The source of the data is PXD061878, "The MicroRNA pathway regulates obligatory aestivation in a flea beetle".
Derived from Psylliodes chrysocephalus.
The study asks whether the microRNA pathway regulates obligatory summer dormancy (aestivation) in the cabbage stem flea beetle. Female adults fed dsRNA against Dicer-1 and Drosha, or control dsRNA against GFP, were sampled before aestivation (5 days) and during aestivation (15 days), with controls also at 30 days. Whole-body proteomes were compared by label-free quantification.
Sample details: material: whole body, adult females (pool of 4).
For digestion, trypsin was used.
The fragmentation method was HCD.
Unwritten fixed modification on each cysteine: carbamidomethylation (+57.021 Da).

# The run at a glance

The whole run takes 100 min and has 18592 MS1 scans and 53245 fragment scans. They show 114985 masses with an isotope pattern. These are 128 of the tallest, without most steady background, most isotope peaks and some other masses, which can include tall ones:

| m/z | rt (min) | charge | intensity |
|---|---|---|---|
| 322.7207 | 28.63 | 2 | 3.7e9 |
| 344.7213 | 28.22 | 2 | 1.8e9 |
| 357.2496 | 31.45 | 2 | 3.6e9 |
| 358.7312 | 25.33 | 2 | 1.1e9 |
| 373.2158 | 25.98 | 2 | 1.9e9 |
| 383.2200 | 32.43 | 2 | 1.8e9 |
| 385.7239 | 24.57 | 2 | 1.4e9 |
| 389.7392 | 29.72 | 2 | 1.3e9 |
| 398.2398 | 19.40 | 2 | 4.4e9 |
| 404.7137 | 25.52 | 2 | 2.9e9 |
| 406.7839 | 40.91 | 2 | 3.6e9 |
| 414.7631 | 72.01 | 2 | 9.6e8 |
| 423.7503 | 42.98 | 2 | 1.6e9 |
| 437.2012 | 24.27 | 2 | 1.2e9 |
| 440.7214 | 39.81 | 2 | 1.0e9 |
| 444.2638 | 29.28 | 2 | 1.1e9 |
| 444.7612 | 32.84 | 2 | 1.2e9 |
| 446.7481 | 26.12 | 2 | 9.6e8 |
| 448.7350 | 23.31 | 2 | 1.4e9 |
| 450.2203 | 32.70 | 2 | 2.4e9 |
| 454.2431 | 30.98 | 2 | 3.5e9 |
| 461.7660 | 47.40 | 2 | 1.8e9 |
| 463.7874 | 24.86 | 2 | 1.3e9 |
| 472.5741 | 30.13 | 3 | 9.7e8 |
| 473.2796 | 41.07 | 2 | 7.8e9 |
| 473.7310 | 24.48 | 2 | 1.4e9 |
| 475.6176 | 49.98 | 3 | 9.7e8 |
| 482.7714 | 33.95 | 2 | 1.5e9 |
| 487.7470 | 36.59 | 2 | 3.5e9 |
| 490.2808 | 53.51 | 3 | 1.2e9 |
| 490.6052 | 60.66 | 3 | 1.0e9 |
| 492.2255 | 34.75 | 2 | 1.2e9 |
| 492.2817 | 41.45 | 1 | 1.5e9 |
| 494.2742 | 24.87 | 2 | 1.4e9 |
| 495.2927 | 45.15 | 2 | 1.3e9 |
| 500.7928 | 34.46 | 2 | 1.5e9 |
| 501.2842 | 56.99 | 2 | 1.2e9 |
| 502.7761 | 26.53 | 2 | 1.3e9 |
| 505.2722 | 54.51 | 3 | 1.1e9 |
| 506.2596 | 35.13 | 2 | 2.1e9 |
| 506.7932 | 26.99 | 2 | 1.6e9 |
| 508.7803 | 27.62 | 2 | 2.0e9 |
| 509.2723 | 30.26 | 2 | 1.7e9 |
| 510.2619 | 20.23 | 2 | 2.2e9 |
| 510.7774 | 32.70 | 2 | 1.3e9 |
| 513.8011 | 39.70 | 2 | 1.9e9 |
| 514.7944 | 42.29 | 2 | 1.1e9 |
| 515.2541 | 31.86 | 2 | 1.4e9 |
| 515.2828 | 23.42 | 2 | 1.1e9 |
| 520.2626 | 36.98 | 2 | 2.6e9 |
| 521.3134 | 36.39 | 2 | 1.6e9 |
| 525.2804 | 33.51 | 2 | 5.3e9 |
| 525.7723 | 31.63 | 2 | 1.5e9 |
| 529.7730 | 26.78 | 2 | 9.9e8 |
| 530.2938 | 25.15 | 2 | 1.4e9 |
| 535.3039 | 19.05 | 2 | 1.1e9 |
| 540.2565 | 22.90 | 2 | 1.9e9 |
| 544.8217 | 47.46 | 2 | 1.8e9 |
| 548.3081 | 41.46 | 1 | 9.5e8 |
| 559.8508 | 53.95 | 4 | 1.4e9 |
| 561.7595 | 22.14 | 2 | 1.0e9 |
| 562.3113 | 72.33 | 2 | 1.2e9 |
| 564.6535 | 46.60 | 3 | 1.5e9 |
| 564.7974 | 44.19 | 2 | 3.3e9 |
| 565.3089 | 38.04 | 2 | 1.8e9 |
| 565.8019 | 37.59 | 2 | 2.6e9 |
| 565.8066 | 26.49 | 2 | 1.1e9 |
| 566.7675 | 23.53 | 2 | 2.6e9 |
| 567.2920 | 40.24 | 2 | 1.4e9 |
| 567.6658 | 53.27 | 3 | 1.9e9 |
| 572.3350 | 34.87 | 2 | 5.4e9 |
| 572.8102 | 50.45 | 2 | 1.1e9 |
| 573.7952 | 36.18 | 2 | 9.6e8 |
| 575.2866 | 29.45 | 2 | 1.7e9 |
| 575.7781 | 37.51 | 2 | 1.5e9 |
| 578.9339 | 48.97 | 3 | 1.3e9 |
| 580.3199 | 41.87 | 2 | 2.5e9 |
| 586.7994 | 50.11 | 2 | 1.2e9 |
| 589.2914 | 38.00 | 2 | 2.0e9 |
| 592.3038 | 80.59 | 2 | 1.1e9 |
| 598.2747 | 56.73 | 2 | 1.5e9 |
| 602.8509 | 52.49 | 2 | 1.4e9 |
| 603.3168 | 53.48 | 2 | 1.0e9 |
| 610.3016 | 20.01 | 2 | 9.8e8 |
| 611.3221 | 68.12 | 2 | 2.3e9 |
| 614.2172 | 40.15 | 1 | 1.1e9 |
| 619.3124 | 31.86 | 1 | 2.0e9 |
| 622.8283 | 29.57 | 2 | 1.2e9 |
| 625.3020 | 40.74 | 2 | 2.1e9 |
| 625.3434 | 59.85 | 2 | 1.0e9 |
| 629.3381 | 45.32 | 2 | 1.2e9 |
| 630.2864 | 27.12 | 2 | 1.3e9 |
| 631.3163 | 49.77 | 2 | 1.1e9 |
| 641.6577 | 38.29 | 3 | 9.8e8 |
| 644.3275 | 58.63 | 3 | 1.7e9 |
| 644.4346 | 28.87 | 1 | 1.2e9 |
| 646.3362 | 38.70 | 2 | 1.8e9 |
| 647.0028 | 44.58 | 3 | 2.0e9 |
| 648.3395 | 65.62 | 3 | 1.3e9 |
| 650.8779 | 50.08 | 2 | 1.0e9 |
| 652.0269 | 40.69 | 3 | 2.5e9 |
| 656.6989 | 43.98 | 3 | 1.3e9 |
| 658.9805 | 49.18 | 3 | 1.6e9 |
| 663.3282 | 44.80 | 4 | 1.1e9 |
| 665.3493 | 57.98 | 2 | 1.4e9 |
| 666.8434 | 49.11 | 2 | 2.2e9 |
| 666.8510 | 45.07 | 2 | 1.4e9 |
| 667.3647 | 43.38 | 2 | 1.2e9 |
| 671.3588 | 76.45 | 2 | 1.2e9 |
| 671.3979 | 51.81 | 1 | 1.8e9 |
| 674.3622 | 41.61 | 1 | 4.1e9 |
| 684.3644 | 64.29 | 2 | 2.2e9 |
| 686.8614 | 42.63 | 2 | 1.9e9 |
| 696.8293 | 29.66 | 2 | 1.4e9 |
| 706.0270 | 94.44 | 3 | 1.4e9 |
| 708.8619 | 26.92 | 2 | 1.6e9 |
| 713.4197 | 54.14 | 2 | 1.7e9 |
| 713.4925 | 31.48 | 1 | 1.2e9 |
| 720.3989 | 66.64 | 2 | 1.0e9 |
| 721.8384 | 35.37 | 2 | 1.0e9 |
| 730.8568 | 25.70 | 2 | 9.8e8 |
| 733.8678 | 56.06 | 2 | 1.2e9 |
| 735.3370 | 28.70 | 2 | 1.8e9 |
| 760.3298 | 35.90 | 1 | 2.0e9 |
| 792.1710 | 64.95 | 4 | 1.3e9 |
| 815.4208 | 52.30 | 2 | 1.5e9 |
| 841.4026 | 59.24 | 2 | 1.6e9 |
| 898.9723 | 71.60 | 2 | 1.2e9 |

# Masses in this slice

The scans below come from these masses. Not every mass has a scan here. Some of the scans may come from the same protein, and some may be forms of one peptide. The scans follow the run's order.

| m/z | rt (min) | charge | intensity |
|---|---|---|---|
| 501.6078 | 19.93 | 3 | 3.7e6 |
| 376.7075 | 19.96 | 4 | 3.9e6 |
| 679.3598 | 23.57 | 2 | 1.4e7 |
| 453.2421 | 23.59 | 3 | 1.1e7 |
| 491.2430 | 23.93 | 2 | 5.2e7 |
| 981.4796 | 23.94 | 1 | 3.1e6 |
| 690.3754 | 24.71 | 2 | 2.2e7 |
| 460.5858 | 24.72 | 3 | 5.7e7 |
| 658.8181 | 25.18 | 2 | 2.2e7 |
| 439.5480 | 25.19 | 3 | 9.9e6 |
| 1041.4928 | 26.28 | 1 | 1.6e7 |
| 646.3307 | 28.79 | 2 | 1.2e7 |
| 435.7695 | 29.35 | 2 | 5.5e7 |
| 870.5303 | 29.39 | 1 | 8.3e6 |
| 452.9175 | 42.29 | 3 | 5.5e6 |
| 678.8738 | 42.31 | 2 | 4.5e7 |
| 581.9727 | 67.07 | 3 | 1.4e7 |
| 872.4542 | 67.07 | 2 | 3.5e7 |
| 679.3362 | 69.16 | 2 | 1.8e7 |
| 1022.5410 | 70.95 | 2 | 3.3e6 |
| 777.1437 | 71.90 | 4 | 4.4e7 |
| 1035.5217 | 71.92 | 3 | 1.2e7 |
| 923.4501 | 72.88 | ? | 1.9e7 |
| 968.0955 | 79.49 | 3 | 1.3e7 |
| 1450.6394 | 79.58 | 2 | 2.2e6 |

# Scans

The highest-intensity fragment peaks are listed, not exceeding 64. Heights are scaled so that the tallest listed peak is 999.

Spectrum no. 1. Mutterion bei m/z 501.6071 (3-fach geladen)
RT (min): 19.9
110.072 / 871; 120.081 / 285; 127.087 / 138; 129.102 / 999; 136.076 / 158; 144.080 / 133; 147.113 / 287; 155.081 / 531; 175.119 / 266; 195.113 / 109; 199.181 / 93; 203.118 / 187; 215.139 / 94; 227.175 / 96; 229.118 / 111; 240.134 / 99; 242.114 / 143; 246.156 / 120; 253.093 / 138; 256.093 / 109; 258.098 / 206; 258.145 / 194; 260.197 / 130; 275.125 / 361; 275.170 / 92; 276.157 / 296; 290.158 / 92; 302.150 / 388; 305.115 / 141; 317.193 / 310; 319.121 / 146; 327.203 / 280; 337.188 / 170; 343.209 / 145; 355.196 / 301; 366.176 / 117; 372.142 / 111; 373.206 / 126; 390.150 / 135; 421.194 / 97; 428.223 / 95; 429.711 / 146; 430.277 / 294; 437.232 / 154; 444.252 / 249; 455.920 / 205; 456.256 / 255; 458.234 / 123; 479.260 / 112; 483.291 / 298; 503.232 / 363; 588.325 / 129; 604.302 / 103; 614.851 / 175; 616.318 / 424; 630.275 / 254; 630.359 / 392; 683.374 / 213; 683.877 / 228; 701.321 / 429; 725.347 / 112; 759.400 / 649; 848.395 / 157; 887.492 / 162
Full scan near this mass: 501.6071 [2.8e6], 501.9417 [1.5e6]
Explained peaks:
  110.07 Imm-H
  175.12 y1+
  246.16 y2+
  275.13 b2+
  317.19 y3+
  327.20 int ALAA
  366.18 int HDL
  372.14 b3-H2O+
  390.15 b3+
  428.22 b7-H2O++
  430.28 y4+
  437.23 b7++
  444.25 y8++
  455.92 y12+++
  456.26 y12+++ 13C
  479.26 int HDLI
  503.23 b4+
  588.33 a5+
  614.85 y11++
  616.32 b5+
  630.36 y6+
  683.37 y12++
  683.88 y12++ 13C
  759.40 y7+
  887.49 y8+
Best hit: HHDLIKEEALAAR (confidence 0.99)

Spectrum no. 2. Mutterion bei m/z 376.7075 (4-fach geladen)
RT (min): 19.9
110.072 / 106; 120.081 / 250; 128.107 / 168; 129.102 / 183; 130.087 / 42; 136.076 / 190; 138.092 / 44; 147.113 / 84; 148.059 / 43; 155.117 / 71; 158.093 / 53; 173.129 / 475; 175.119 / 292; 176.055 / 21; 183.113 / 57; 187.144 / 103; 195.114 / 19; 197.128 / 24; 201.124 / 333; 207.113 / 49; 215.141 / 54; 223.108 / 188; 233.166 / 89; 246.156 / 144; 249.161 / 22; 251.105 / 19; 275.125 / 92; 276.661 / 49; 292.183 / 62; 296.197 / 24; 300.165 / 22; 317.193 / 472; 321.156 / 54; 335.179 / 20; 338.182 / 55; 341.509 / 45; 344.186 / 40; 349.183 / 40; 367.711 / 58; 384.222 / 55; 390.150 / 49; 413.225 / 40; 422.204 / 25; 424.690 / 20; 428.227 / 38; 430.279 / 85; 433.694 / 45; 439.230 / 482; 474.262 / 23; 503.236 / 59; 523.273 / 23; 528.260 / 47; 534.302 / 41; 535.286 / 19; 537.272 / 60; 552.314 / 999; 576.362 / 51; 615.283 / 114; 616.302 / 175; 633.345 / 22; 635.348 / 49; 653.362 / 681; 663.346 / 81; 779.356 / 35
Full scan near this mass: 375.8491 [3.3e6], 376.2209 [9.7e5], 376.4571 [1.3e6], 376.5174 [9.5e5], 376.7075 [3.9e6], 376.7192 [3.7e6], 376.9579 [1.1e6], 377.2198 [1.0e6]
Explained peaks:
  110.07 Imm-H
  158.09 y1-NH3+
  175.12 y1+
  246.16 y2+
  275.13 b2+
  300.17 y3-NH3+
  317.19 y3+
  390.15 b3+
  428.23 b7-H2O++
  430.28 y4+
  503.24 b4+
  537.27 b9++
Best hit: HHDLIKEEALAAR at M+1 (confidence 0.99)

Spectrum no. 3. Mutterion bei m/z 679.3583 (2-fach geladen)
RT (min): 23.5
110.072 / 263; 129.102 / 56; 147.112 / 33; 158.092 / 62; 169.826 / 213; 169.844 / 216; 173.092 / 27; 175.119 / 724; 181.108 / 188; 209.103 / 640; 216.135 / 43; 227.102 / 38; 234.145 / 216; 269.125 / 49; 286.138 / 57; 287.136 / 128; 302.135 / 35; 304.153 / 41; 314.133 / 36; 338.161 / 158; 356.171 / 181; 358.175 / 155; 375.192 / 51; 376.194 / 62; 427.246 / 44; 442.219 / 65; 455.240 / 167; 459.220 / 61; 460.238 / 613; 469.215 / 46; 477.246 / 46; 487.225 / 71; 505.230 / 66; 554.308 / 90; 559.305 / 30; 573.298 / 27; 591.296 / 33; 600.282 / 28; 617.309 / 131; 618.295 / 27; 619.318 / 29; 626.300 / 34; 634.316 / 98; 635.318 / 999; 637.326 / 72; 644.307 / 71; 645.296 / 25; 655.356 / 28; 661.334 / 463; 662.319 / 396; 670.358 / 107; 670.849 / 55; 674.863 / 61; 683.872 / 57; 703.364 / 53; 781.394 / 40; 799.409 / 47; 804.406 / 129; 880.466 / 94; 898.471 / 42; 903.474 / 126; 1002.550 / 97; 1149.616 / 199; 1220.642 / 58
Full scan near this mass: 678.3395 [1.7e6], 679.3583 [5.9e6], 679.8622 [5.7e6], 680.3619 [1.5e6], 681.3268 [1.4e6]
Explained peaks:
  110.07 Imm-H
  129.10 y1-H2O+
  147.11 y1+
  181.11 a2+
  209.10 b2+
  216.14 y2-H2O+
  227.10 int PE
  234.15 y2+
  314.13 int PES
  338.16 b3-H2O+
  356.17 b3+
  427.25 a4+
  455.24 b4+
  460.24 y4+
  554.31 b5+
  559.31 y5+
  655.36 b6+
  670.36 parent-H2O++
  670.85 parent-NH3++
  703.36 y7+
  781.39 b8-H2O+
  799.41 b8+
  804.41 y8+
  880.47 b9-H2O+
  898.47 b9+
  903.47 y9+
  1002.55 y10+
  1149.62 y11+
  1220.64 y12+
Best hit: HAFVVTGSVPESK (confidence 0.99)

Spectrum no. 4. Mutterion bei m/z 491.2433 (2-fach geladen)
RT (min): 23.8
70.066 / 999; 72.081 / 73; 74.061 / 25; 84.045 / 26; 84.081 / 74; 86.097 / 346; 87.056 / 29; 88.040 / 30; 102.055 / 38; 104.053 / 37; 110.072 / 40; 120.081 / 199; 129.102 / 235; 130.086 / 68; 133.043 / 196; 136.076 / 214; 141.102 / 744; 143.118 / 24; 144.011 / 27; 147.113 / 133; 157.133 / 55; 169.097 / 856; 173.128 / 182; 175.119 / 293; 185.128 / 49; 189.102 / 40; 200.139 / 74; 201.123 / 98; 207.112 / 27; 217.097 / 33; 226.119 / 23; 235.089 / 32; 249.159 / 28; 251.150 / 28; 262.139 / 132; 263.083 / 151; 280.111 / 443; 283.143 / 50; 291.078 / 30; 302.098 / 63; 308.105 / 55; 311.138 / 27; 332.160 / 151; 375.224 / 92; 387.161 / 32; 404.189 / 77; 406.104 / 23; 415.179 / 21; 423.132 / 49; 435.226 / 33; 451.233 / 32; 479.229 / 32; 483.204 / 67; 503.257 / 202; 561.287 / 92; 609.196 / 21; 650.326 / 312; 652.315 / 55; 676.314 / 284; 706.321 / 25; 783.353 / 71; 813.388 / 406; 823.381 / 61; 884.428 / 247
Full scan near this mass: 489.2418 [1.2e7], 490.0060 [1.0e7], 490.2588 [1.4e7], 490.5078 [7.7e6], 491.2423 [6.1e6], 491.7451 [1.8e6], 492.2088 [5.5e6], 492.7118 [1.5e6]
Explained peaks:
  70.07 Imm-P
  72.08 Imm-V
  87.06 Imm-N
  88.04 Imm-D
  120.08 Imm-F
  136.08 Imm-Y
  141.10 a2+
  169.10 b2+
  175.12 y1+
  283.14 int YF-CO
  311.14 int YF
  332.16 b3+
  387.16 y3-NH3+
  404.19 y3+
  451.23 a4+
  479.23 b4+
  503.26 y4+
  650.33 y5+
  813.39 y6+
  884.43 y7+
Best hit: PAYFVNDR (confidence 0.99)

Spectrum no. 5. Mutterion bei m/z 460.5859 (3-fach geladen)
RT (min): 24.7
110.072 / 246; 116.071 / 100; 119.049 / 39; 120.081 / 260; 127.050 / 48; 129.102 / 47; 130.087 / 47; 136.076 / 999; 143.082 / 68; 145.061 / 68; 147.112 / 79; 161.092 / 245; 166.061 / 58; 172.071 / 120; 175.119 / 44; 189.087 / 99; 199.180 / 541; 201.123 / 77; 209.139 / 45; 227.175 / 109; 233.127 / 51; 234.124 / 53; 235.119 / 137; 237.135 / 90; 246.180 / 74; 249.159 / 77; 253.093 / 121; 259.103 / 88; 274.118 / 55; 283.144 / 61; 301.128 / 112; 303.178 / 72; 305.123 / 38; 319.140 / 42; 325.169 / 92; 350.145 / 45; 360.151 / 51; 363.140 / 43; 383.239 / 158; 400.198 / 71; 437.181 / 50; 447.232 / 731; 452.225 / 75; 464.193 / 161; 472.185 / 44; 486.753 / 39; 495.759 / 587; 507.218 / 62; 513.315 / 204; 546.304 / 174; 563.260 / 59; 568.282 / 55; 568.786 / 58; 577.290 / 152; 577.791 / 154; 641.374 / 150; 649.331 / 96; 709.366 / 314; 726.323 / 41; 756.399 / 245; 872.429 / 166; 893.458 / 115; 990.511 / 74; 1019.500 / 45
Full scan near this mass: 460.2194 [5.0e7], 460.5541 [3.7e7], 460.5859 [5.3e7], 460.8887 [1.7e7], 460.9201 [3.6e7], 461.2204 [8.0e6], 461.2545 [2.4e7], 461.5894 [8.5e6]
Explained peaks:
  110.07 Imm-H
  136.08 Imm-Y
  175.12 y1+
  199.18 a2+
  227.18 b2+
  235.12 int PH
  253.09 int HD
  303.18 y3+
  350.15 int PHD
  447.23 y8++
  486.75 y9-H2O++
  495.76 y9++
  513.32 y5+
  568.28 y10-H2O++
  568.79 y10-H2O++ 13C
  577.29 y10++
  577.79 y10++ 13C
  641.37 y6+
  756.40 y7+
  893.46 y8+
  990.51 y9+
Best hit: IIYPHDQPLAGR (confidence 0.99)

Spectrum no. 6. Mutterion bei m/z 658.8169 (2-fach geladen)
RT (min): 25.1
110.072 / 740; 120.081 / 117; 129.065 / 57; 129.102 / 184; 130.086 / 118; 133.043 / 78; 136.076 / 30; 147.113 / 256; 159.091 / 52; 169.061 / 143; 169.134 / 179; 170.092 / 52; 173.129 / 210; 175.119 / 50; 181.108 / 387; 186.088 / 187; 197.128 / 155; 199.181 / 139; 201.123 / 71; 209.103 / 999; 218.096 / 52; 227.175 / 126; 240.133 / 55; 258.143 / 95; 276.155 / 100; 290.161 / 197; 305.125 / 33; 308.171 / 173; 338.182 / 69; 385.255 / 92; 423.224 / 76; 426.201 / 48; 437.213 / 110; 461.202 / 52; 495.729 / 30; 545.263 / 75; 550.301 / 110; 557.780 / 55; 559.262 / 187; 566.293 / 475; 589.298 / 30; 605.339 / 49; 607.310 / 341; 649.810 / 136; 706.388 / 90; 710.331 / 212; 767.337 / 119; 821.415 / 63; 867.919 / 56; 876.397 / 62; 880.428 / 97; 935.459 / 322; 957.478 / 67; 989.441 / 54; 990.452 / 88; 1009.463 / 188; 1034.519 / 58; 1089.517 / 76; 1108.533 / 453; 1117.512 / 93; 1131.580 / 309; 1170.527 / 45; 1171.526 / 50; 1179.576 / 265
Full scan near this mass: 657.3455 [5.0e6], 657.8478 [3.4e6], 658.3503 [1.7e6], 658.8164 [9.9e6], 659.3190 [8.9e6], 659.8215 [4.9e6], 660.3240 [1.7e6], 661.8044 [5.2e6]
Explained peaks:
  110.07 Imm-H
  120.08 Imm-F
  129.10 y1-H2O+
  130.09 y1-NH3+
  133.04 Imm-C(cam)
  147.11 y1+
  181.11 a2+
  209.10 b2+
  258.14 y2-H2O+
  276.16 y2+
  290.16 b3-H2O+
  308.17 b3+
  423.22 y3+
  437.21 b4+
  461.20 int PSFE
  550.30 b5+
  589.30 y5-H2O+
  607.31 y5+
  649.81 parent-H2O++
  710.33 b6+
  767.34 y6+
  876.40 b8-H2O+
  880.43 y7+
  1009.46 y8+
  1108.53 y9+
  1170.53 b10+
  1171.53 b10+ 13C
  1179.58 y10+
Best hit: HAVELCPSFEK (confidence 0.99)

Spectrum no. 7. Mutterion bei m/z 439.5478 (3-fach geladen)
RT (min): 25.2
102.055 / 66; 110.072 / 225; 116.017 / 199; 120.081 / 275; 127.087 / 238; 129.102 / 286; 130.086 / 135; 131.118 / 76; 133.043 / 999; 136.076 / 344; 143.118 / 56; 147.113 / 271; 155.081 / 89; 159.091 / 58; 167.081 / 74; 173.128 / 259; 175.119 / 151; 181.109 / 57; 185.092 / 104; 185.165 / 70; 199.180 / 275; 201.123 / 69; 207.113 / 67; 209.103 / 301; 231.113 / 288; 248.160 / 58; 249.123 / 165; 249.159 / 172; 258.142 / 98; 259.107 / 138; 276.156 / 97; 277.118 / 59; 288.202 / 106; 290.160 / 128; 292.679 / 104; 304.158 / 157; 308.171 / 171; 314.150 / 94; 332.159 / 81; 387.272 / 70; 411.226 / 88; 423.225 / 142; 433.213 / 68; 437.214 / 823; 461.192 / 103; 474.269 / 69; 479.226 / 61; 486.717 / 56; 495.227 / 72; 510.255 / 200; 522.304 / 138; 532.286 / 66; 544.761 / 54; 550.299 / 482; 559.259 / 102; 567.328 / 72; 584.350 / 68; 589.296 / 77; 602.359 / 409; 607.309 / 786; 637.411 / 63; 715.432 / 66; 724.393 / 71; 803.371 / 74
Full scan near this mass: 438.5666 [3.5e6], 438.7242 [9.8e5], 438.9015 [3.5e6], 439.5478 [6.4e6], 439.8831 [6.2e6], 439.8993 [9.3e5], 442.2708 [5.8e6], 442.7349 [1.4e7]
Same neutral mass as scan 6, in a different charge state and at about the same time. Shared peaks include that scan's b2+, b3+, b4+, b5+, y1+, y2+, y3+ and y5+.
Explained peaks:
  102.06 Imm-E
  110.07 Imm-H
  120.08 Imm-F
  129.10 y1-H2O+
  130.09 y1-NH3+
  133.04 Imm-C(cam)
  147.11 y1+
  167.08 int PS-H2O
  181.11 a2+
  185.09 int PS
  209.10 b2+
  249.12 int FE-CO
  258.14 y2-H2O+
  259.11 int FE-H2O
  276.16 y2+
  277.12 int FE
  290.16 b3-H2O+
  304.16 y5++
  308.17 b3+
  314.15 int PSF-H2O
  332.16 int PSF
  423.23 y3+
  437.21 b4+
  510.26 y4+
  522.30 a5+
  532.29 b5-H2O+
  550.30 b5+
  589.30 y5-H2O+
  607.31 y5+
Best hit: HAVELCPSFEK (confidence 0.99)

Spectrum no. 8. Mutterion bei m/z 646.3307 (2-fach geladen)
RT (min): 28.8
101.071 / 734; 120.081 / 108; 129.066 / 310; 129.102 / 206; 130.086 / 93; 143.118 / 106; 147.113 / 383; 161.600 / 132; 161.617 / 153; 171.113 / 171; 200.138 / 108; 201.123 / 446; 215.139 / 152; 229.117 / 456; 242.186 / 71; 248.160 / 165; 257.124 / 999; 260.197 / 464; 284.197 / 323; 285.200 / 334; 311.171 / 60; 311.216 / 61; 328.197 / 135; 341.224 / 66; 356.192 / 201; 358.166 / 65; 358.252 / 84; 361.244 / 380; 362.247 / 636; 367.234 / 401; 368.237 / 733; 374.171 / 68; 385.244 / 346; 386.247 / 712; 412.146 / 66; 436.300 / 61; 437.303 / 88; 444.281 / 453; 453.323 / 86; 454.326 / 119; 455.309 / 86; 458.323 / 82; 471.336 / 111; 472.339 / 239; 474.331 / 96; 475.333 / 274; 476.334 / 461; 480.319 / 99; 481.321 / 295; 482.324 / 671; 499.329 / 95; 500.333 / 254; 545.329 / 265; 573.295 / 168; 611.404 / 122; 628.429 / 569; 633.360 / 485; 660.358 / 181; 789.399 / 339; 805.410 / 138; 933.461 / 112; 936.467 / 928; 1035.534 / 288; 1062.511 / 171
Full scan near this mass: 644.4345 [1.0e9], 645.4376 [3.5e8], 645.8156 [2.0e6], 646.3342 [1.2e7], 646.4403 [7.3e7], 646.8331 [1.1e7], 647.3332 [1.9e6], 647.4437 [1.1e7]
Explained peaks:
  101.07 a2+
  120.08 Imm-F
  129.07 b2+
  129.10 y1-H2O+
  130.09 y1-NH3+
  147.11 y1+
  248.16 y2+
  257.12 b3+
  328.20 a4+
  356.19 b4+
  444.28 y4+
  545.33 y5+
  573.30 y10-H2O++
  660.36 y6+
  789.40 y7+
  936.47 y8+
  1035.53 y9+
Best hit: GAQVFEDTPVTK (confidence 0.99)

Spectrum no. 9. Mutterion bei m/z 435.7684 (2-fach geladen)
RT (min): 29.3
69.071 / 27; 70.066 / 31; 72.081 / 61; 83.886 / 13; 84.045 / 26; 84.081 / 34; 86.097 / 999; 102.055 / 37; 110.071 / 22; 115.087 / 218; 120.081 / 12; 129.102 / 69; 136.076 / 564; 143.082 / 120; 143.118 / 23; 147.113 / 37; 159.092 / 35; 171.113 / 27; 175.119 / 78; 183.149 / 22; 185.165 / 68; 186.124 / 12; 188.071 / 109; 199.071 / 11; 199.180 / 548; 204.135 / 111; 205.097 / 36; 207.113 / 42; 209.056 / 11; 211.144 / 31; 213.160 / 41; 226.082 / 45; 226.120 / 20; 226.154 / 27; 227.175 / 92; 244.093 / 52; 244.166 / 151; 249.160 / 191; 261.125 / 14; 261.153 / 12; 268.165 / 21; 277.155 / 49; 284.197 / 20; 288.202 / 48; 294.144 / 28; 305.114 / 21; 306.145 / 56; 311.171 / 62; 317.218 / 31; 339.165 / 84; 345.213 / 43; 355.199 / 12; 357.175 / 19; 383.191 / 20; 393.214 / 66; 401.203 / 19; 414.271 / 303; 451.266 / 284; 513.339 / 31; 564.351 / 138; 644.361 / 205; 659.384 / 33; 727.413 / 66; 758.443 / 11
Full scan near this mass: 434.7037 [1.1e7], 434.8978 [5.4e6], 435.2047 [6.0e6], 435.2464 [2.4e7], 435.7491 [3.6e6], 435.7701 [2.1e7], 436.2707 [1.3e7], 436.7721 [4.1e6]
Explained peaks:
  70.07 Imm-P
  84.05 Imm-E-H2O
  84.08 Imm-K-NH3
  86.10 Imm-L/I
  102.06 Imm-E
  129.10 y1-H2O+
  147.11 y1+
  199.18 a2+
  226.15 y2-H2O+
  227.18 b2+
  244.17 y2+
  284.20 b3+
  345.21 y3+
  401.20 int GIET
  644.36 y6+
Best hit: IIGIETPK (confidence 0.95)
Looks chimeric with: AAYIYIR (2+), giving b2+ 143.08, y1+ 175.12, y2+ 288.20, b3+ 306.15, y3+ 451.27, y4+ 564.35, y5+ 727.41

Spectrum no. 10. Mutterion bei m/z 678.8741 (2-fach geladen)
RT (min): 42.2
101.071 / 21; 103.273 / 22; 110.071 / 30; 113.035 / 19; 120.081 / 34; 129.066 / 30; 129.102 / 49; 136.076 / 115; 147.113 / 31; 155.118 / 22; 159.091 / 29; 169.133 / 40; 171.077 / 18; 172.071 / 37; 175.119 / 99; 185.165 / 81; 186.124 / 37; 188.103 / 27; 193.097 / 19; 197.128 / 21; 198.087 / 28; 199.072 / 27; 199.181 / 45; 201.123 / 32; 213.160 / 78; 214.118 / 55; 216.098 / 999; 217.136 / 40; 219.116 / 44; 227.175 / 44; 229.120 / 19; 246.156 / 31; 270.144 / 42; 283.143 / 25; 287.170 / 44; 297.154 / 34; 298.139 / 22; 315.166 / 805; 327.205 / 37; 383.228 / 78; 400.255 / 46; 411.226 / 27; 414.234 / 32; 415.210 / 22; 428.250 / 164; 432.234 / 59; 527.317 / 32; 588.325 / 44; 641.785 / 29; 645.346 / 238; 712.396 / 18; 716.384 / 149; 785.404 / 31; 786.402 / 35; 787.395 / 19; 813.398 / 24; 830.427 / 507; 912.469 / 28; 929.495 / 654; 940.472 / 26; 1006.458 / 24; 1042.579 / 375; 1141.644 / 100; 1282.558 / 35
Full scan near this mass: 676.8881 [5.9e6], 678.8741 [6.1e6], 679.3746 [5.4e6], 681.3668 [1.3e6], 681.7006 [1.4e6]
Explained peaks:
  101.07 int AG-CO
  129.07 int AG
  159.09 Imm-W
  175.12 y1+
  185.17 int VI-CO
  186.12 int NV-CO
  188.10 a2+
  198.09 b2-H2O+
  199.07 b2-NH3+
  213.16 int VI
  214.12 int NV
  216.10 b2+
  246.16 y2+
  287.17 a3+
  297.15 b3-H2O+
  298.14 b3-NH3+
  315.17 b3+
  327.21 int NVI
  400.26 a4+
  411.23 b4-NH3+
  415.21 y3-NH3+
  428.25 b4+
  432.23 y3+
  527.32 b5+
  588.33 y5+
  645.35 y6+
  712.40 b7+
  716.38 y7+
  813.40 y8-NH3+
  830.43 y8+
  912.47 y9-NH3+
  929.50 y9+
  1042.58 y10+
  1141.64 y11+
Best hit: TNVIVNAGGVWAR (confidence 0.99)

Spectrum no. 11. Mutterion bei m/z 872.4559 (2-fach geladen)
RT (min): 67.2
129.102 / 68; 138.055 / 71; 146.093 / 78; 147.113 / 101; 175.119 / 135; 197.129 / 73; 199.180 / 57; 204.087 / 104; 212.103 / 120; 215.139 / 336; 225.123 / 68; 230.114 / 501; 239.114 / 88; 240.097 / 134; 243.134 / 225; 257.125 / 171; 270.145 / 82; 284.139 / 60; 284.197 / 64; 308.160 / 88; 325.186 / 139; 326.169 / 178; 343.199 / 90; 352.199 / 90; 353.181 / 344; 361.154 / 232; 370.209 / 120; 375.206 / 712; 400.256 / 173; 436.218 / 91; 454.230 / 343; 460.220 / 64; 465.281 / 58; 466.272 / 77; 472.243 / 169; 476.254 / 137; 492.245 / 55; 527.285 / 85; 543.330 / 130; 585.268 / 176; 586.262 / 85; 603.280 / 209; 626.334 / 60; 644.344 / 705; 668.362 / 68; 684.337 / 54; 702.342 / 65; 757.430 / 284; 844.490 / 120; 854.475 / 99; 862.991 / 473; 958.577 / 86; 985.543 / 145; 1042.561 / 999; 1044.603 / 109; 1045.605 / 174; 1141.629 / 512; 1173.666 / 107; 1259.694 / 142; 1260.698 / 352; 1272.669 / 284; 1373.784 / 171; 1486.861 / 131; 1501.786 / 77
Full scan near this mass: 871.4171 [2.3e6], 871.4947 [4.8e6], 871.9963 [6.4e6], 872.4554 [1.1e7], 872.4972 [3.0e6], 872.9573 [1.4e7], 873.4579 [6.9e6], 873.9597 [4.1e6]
Explained peaks:
  129.10 y1-H2O+
  147.11 y1+
  212.10 int TQ-H2O
  215.14 a2+
  225.12 b2-H2O+
  230.11 int TQ
  243.13 b2+
  270.15 int PAT
  325.19 int ITQ-H2O
  326.17 b3-H2O+
  343.20 int ITQ
  361.15 int TQM
  375.21 y3+
  454.23 b4-H2O+
  460.22 int TQMV
  472.24 b4+
  476.25 y4+
  585.27 b5-H2O+
  603.28 b5+
  626.33 y6-H2O+
  644.34 y6+
  684.34 b6-H2O+
  757.43 y7+
  985.54 y9+
  1042.56 y10+
  1141.63 y11+
  1272.67 y12+
  1501.79 y14+
Best hit: EITQMVGLDLPATPMK (confidence 0.99)
Looks chimeric with: QQLLSQSLSLQLLDR (2+), giving y1+ 175.12, b2+ 257.13, b3+ 370.21, y7+ 844.49, y9+ 1044.60, y11+ 1259.69

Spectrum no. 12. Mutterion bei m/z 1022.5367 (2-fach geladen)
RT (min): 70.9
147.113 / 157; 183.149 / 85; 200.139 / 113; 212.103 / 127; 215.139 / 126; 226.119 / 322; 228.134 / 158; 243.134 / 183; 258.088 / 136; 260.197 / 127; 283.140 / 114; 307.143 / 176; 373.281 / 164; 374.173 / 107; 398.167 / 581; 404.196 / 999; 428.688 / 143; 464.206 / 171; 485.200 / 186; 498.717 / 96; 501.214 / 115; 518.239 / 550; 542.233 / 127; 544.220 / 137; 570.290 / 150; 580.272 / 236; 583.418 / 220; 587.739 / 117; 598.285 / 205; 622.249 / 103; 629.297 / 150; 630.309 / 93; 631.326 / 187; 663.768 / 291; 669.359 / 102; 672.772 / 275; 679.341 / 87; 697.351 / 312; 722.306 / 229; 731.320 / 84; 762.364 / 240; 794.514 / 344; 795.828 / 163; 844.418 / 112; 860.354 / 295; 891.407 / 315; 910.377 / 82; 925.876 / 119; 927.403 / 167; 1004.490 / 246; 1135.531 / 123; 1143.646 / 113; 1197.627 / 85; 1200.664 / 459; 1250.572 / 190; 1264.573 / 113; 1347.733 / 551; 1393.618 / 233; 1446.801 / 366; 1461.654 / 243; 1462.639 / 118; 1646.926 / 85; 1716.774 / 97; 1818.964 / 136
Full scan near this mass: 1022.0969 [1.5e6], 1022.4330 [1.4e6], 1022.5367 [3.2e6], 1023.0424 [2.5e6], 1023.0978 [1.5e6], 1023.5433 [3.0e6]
Explained peaks:
  147.11 y1+
  212.10 int PN
  226.12 b2+
  260.20 y2+
  283.14 b3+
  373.28 y3+
  398.17 b4+
  485.20 b5+
  570.29 a6+
  580.27 b6-H2O+
  583.42 y5+
  598.29 b6+
  669.36 a7+
  679.34 b7-H2O+
  697.35 b7+
  794.51 y7+
  844.42 b8+
  1143.65 y10+
  1200.66 y11+
  1250.57 b12+
  1347.73 y12+
  1446.80 y13+
  1461.65 b14+
  1646.93 y15+
  1818.96 y17+
Best hit: PQGDSIVFGGYEPNPILLK (confidence 0.99)

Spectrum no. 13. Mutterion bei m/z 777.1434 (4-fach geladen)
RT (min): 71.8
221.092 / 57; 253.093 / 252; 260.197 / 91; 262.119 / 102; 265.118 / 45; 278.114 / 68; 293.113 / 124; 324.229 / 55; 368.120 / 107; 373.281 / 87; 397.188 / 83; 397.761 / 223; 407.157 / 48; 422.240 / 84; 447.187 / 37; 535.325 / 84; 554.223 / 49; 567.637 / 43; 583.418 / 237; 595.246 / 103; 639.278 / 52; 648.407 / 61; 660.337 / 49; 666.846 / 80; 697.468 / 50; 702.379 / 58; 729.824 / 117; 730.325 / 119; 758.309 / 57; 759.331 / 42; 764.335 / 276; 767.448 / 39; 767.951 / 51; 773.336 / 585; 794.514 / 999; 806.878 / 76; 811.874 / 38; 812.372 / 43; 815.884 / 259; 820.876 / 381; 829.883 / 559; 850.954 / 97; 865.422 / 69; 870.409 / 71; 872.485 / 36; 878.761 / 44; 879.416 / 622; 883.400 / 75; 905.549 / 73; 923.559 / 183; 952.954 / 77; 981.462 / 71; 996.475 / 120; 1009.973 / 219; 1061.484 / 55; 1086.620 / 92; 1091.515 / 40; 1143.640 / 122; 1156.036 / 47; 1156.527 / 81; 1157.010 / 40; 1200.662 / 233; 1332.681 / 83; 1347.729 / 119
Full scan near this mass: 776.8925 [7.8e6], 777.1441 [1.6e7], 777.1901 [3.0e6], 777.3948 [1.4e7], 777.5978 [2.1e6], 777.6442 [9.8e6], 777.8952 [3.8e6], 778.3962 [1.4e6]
Explained peaks:
  221.09 int GY
  253.09 b2+
  260.20 y2+
  262.12 int FGG
  265.12 int YE-CO
  278.11 int GGY
  293.11 int YE
  324.23 int PIL
  368.12 b3+
  373.28 y3+
  397.76 y7++
  407.16 int GGYE
  422.24 int PNPI
  447.19 int GYEP
  535.33 int PNPIL
  583.42 y5+
  595.25 b6+
  648.41 int PNPILL
  697.47 y6+
  729.82 b13++
  730.33 b13++ 13C
  758.31 b7+
  764.34 b14-H2O++
  773.34 b14++
  794.51 y7+
  820.88 b15-H2O++
  829.88 b15++
  870.41 b16-H2O++
  879.42 b16++
  905.55 y8-H2O+
  923.56 y8+
  952.95 b17++
  981.46 b18++
  1009.97 b19++
  1061.48 b9+
  1086.62 y9+
  1143.64 y10+
  1156.04 b21++
  1156.53 b21++ 13C
  1200.66 y11+
  1347.73 y12+
Best hit: DHDGGLYFRPQGDSIVFGGYEPNPILLK at M+1 (confidence 0.99)

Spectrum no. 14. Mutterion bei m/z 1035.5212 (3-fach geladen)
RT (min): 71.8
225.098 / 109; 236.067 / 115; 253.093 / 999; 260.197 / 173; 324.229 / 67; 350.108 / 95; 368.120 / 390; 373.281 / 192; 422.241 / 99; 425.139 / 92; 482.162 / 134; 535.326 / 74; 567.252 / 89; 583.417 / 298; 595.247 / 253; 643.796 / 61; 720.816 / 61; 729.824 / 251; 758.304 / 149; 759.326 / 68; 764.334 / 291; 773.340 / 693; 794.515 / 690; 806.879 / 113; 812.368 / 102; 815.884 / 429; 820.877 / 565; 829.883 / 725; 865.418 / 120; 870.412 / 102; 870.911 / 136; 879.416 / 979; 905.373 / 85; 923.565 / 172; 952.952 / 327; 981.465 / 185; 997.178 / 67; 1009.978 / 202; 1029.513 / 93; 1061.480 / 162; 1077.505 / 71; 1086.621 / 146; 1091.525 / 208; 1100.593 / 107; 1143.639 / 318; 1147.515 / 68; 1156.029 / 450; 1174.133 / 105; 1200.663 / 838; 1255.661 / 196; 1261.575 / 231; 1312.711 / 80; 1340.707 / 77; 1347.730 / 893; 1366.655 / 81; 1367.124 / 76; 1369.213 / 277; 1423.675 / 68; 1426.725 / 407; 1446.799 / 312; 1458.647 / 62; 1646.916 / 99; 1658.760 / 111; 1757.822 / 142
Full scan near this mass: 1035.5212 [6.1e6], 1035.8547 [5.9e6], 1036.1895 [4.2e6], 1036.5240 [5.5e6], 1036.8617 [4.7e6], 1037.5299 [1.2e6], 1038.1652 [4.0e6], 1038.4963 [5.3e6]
Compared with scan 12, this peptide measures about 1060.48 Da heavier. The peaks in common include that scan's y3+, y5+, y7+, y10+, y11+, y12+, y13+ and y15+. Shifted by that mass: that scan's b4+ to 1458.65 (b13+ here), b6+ to 1658.76 (b15+ here), b7+ to 1757.82 (b16+ here).
Explained peaks:
  225.10 a2+
  253.09 b2+
  260.20 y2+
  324.23 int PIL
  350.11 b3-H2O+
  368.12 b3+
  373.28 y3+
  422.24 int PNPI
  425.14 b4+
  482.16 b5+
  535.33 int PNPIL
  567.25 a6+
  583.42 y5+
  595.25 b6+
  643.80 b11++
  720.82 b13-H2O++
  729.82 b13++
  758.30 b7+
  764.33 b14-H2O++
  773.34 b14++
  794.52 y7+
  820.88 b15-H2O++
  829.88 b15++
  870.41 b16-H2O++
  870.91 b16-NH3++
  879.42 b16++
  905.37 b8+
  923.57 y8+
  952.95 b17++
  981.47 b18++
  997.18 y27+++
  1009.98 b19++
  1029.51 parent-H2O+++
  1061.48 b9+
  1086.62 y9+
  1100.59 y20++
  1143.64 y10+
  1147.52 b21-NH3++
  1156.03 b21++
  1174.13 y21++
  1200.66 y11+
  1255.66 y22++
  1261.58 b23++
  1340.71 y24++
  1347.73 y12+
  1366.66 b25++
  1369.21 y25++
  1426.73 y26++
  1446.80 y13+
  1458.65 b13+
  1646.92 y15+
  1658.76 b15+
  1757.82 b16+
Best hit: DHDGGLYFRPQGDSIVFGGYEPNPILLK (confidence 0.99)

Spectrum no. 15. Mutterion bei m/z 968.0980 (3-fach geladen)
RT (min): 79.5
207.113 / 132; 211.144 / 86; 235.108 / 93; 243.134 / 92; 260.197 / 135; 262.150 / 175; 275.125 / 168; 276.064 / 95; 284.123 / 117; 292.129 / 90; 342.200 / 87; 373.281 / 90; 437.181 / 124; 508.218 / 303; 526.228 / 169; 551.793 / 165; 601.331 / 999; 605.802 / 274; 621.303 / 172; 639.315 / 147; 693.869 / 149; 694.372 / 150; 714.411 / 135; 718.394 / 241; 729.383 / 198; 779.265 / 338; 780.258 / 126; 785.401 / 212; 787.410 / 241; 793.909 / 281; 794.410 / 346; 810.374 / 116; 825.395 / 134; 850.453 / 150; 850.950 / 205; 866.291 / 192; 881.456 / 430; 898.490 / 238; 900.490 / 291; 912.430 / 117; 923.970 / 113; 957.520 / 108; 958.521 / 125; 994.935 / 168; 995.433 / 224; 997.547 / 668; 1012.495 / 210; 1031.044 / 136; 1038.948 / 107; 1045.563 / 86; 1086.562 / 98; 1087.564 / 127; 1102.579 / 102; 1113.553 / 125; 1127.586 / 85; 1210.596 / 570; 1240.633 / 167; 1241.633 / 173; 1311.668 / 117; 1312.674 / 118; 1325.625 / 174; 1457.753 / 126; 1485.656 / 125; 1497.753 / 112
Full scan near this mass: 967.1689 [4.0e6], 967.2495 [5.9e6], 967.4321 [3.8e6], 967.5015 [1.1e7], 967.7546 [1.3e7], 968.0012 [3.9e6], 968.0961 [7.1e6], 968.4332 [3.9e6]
Explained peaks:
  207.11 a2+
  235.11 b2+
  260.20 y2+
  284.12 int PAD
  292.13 int YGA
  373.28 y3+
  437.18 b4-H2O+
  508.22 b5-H2O+
  526.23 b5+
  605.80 y10++
  621.30 b6-H2O+
  639.32 b6+
  718.39 y6+
  825.40 b7+
  881.46 y7+
  912.43 b8+
  994.94 y17++
  995.43 y17++ 13C
  1012.50 y8+
  1113.55 y9+
  1210.60 y10+
  1325.63 y11+
  1485.66 y12+
Best hit: SFYGALWSPADGYCDPTMYCNALIK at M+2 (confidence 0.99)

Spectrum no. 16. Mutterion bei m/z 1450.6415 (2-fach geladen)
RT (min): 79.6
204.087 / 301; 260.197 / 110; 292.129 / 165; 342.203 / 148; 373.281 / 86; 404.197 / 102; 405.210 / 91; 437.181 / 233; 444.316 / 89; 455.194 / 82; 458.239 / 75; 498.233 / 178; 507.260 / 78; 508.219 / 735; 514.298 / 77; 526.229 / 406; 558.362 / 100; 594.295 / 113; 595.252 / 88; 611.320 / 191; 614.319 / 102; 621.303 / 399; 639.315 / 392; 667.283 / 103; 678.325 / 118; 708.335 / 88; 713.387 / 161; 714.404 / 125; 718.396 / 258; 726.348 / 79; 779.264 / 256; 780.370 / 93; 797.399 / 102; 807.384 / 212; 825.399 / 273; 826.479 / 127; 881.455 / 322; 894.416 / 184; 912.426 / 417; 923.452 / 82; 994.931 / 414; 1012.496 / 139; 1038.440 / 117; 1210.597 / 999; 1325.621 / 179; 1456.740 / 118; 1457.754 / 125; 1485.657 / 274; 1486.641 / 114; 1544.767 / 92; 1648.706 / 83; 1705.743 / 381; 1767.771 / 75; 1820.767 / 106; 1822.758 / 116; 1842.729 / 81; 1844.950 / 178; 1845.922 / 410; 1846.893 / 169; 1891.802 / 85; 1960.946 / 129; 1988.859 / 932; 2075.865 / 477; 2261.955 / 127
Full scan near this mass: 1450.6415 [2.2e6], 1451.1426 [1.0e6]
Explained peaks:
  260.20 y2+
  292.13 int YGA
  373.28 y3+
  405.21 int YGAL
  437.18 b4-H2O+
  444.32 y4+
  455.19 b4+
  458.24 int ALWS
  498.23 a5+
  508.22 b5-H2O+
  526.23 b5+
  558.36 y5+
  611.32 a6+
  621.30 b6-H2O+
  639.32 b6+
  718.40 y6+
  797.40 a7+
  807.38 b7-H2O+
  825.40 b7+
  881.46 y7+
  894.42 b8-H2O+
  912.43 b8+
  994.93 y17++
  1012.50 y8+
  1038.44 y18++
  1210.60 y10+
  1325.62 y11+
  1485.66 y12+
  1648.71 y13+
  1705.74 y14+
  1820.77 y15+
  1891.80 y16+
  1988.86 y17+
  2261.96 y19+
Best hit: SFYGALWSPADGYCDPTMYCNALIK (confidence 0.98)

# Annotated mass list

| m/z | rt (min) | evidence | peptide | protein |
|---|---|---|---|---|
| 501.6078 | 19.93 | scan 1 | HHDLIKEEALAAR | Sarcosine dehydrogenase (A0A9P0GBV2) |
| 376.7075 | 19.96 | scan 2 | HHDLIKEEALAAR at M+1 | Sarcosine dehydrogenase (A0A9P0GBV2) |
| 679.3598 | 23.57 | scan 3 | HAFVVTGSVPESK | Sarcosine dehydrogenase (A0A9P0GBV2) |
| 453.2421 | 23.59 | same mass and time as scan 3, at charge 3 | HAFVVTGSVPESK | Sarcosine dehydrogenase (A0A9P0GBV2) |
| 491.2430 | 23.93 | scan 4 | PAYFVNDR | Sarcosine dehydrogenase (A0A9P0GBV2) |
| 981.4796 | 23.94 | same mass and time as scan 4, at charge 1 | PAYFVNDR | Sarcosine dehydrogenase (A0A9P0GBV2) |
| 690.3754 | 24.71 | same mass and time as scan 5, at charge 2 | IIYPHDQPLAGR | Sarcosine dehydrogenase (A0A9P0GBV2) |
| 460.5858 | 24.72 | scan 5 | IIYPHDQPLAGR | Sarcosine dehydrogenase (A0A9P0GBV2) |
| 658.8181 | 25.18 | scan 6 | HAVELCPSFEK | Sarcosine dehydrogenase (A0A9P0GBV2) |
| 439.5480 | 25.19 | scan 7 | HAVELCPSFEK | Sarcosine dehydrogenase (A0A9P0GBV2) |
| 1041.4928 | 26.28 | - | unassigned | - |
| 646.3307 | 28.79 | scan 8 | GAQVFEDTPVTK | Sarcosine dehydrogenase (A0A9P0GBV2) |
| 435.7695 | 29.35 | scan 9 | IIGIETPK | Sarcosine dehydrogenase (A0A9P0GBV2) |
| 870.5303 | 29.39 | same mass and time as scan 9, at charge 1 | IIGIETPK | Sarcosine dehydrogenase (A0A9P0GBV2) |
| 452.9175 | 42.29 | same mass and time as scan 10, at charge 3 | TNVIVNAGGVWAR | Sarcosine dehydrogenase (A0A9P0GBV2) |
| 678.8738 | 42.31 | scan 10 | TNVIVNAGGVWAR | Sarcosine dehydrogenase (A0A9P0GBV2) |
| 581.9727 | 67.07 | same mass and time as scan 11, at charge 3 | EITQMVGLDLPATPMK | Sarcosine dehydrogenase (A0A9P0GBV2) |
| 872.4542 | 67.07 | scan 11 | EITQMVGLDLPATPMK | Sarcosine dehydrogenase (A0A9P0GBV2) |
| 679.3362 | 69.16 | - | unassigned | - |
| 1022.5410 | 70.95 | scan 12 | PQGDSIVFGGYEPNPILLK | Sarcosine dehydrogenase (A0A9P0GBV2) |
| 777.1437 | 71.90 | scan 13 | DHDGGLYFRPQGDSIVFGGYEPNPILLK at M+1 | Sarcosine dehydrogenase (A0A9P0GBV2) |
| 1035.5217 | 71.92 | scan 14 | DHDGGLYFRPQGDSIVFGGYEPNPILLK | Sarcosine dehydrogenase (A0A9P0GBV2) |
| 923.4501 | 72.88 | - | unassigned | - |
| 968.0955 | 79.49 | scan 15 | SFYGALWSPADGYCDPTMYCNALIK at M+2 | Sarcosine dehydrogenase (A0A9P0GBV2) |
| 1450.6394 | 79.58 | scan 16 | SFYGALWSPADGYCDPTMYCNALIK | Sarcosine dehydrogenase (A0A9P0GBV2) |

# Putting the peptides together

- Scans 1, 2, 3, 4, 5, 6, 7, 8, 9, 10, 11, 12, 13, 14, 15 and 16: 12 peptides of Sarcosine dehydrogenase (PSYICH_LOCUS4877, A0A9P0GBV2). These scans cover residues 166-190, 196-207, 220-227, 232-273, 280-307, 330-340, 437-448, 475-482 and 520-532 of its 894 residues.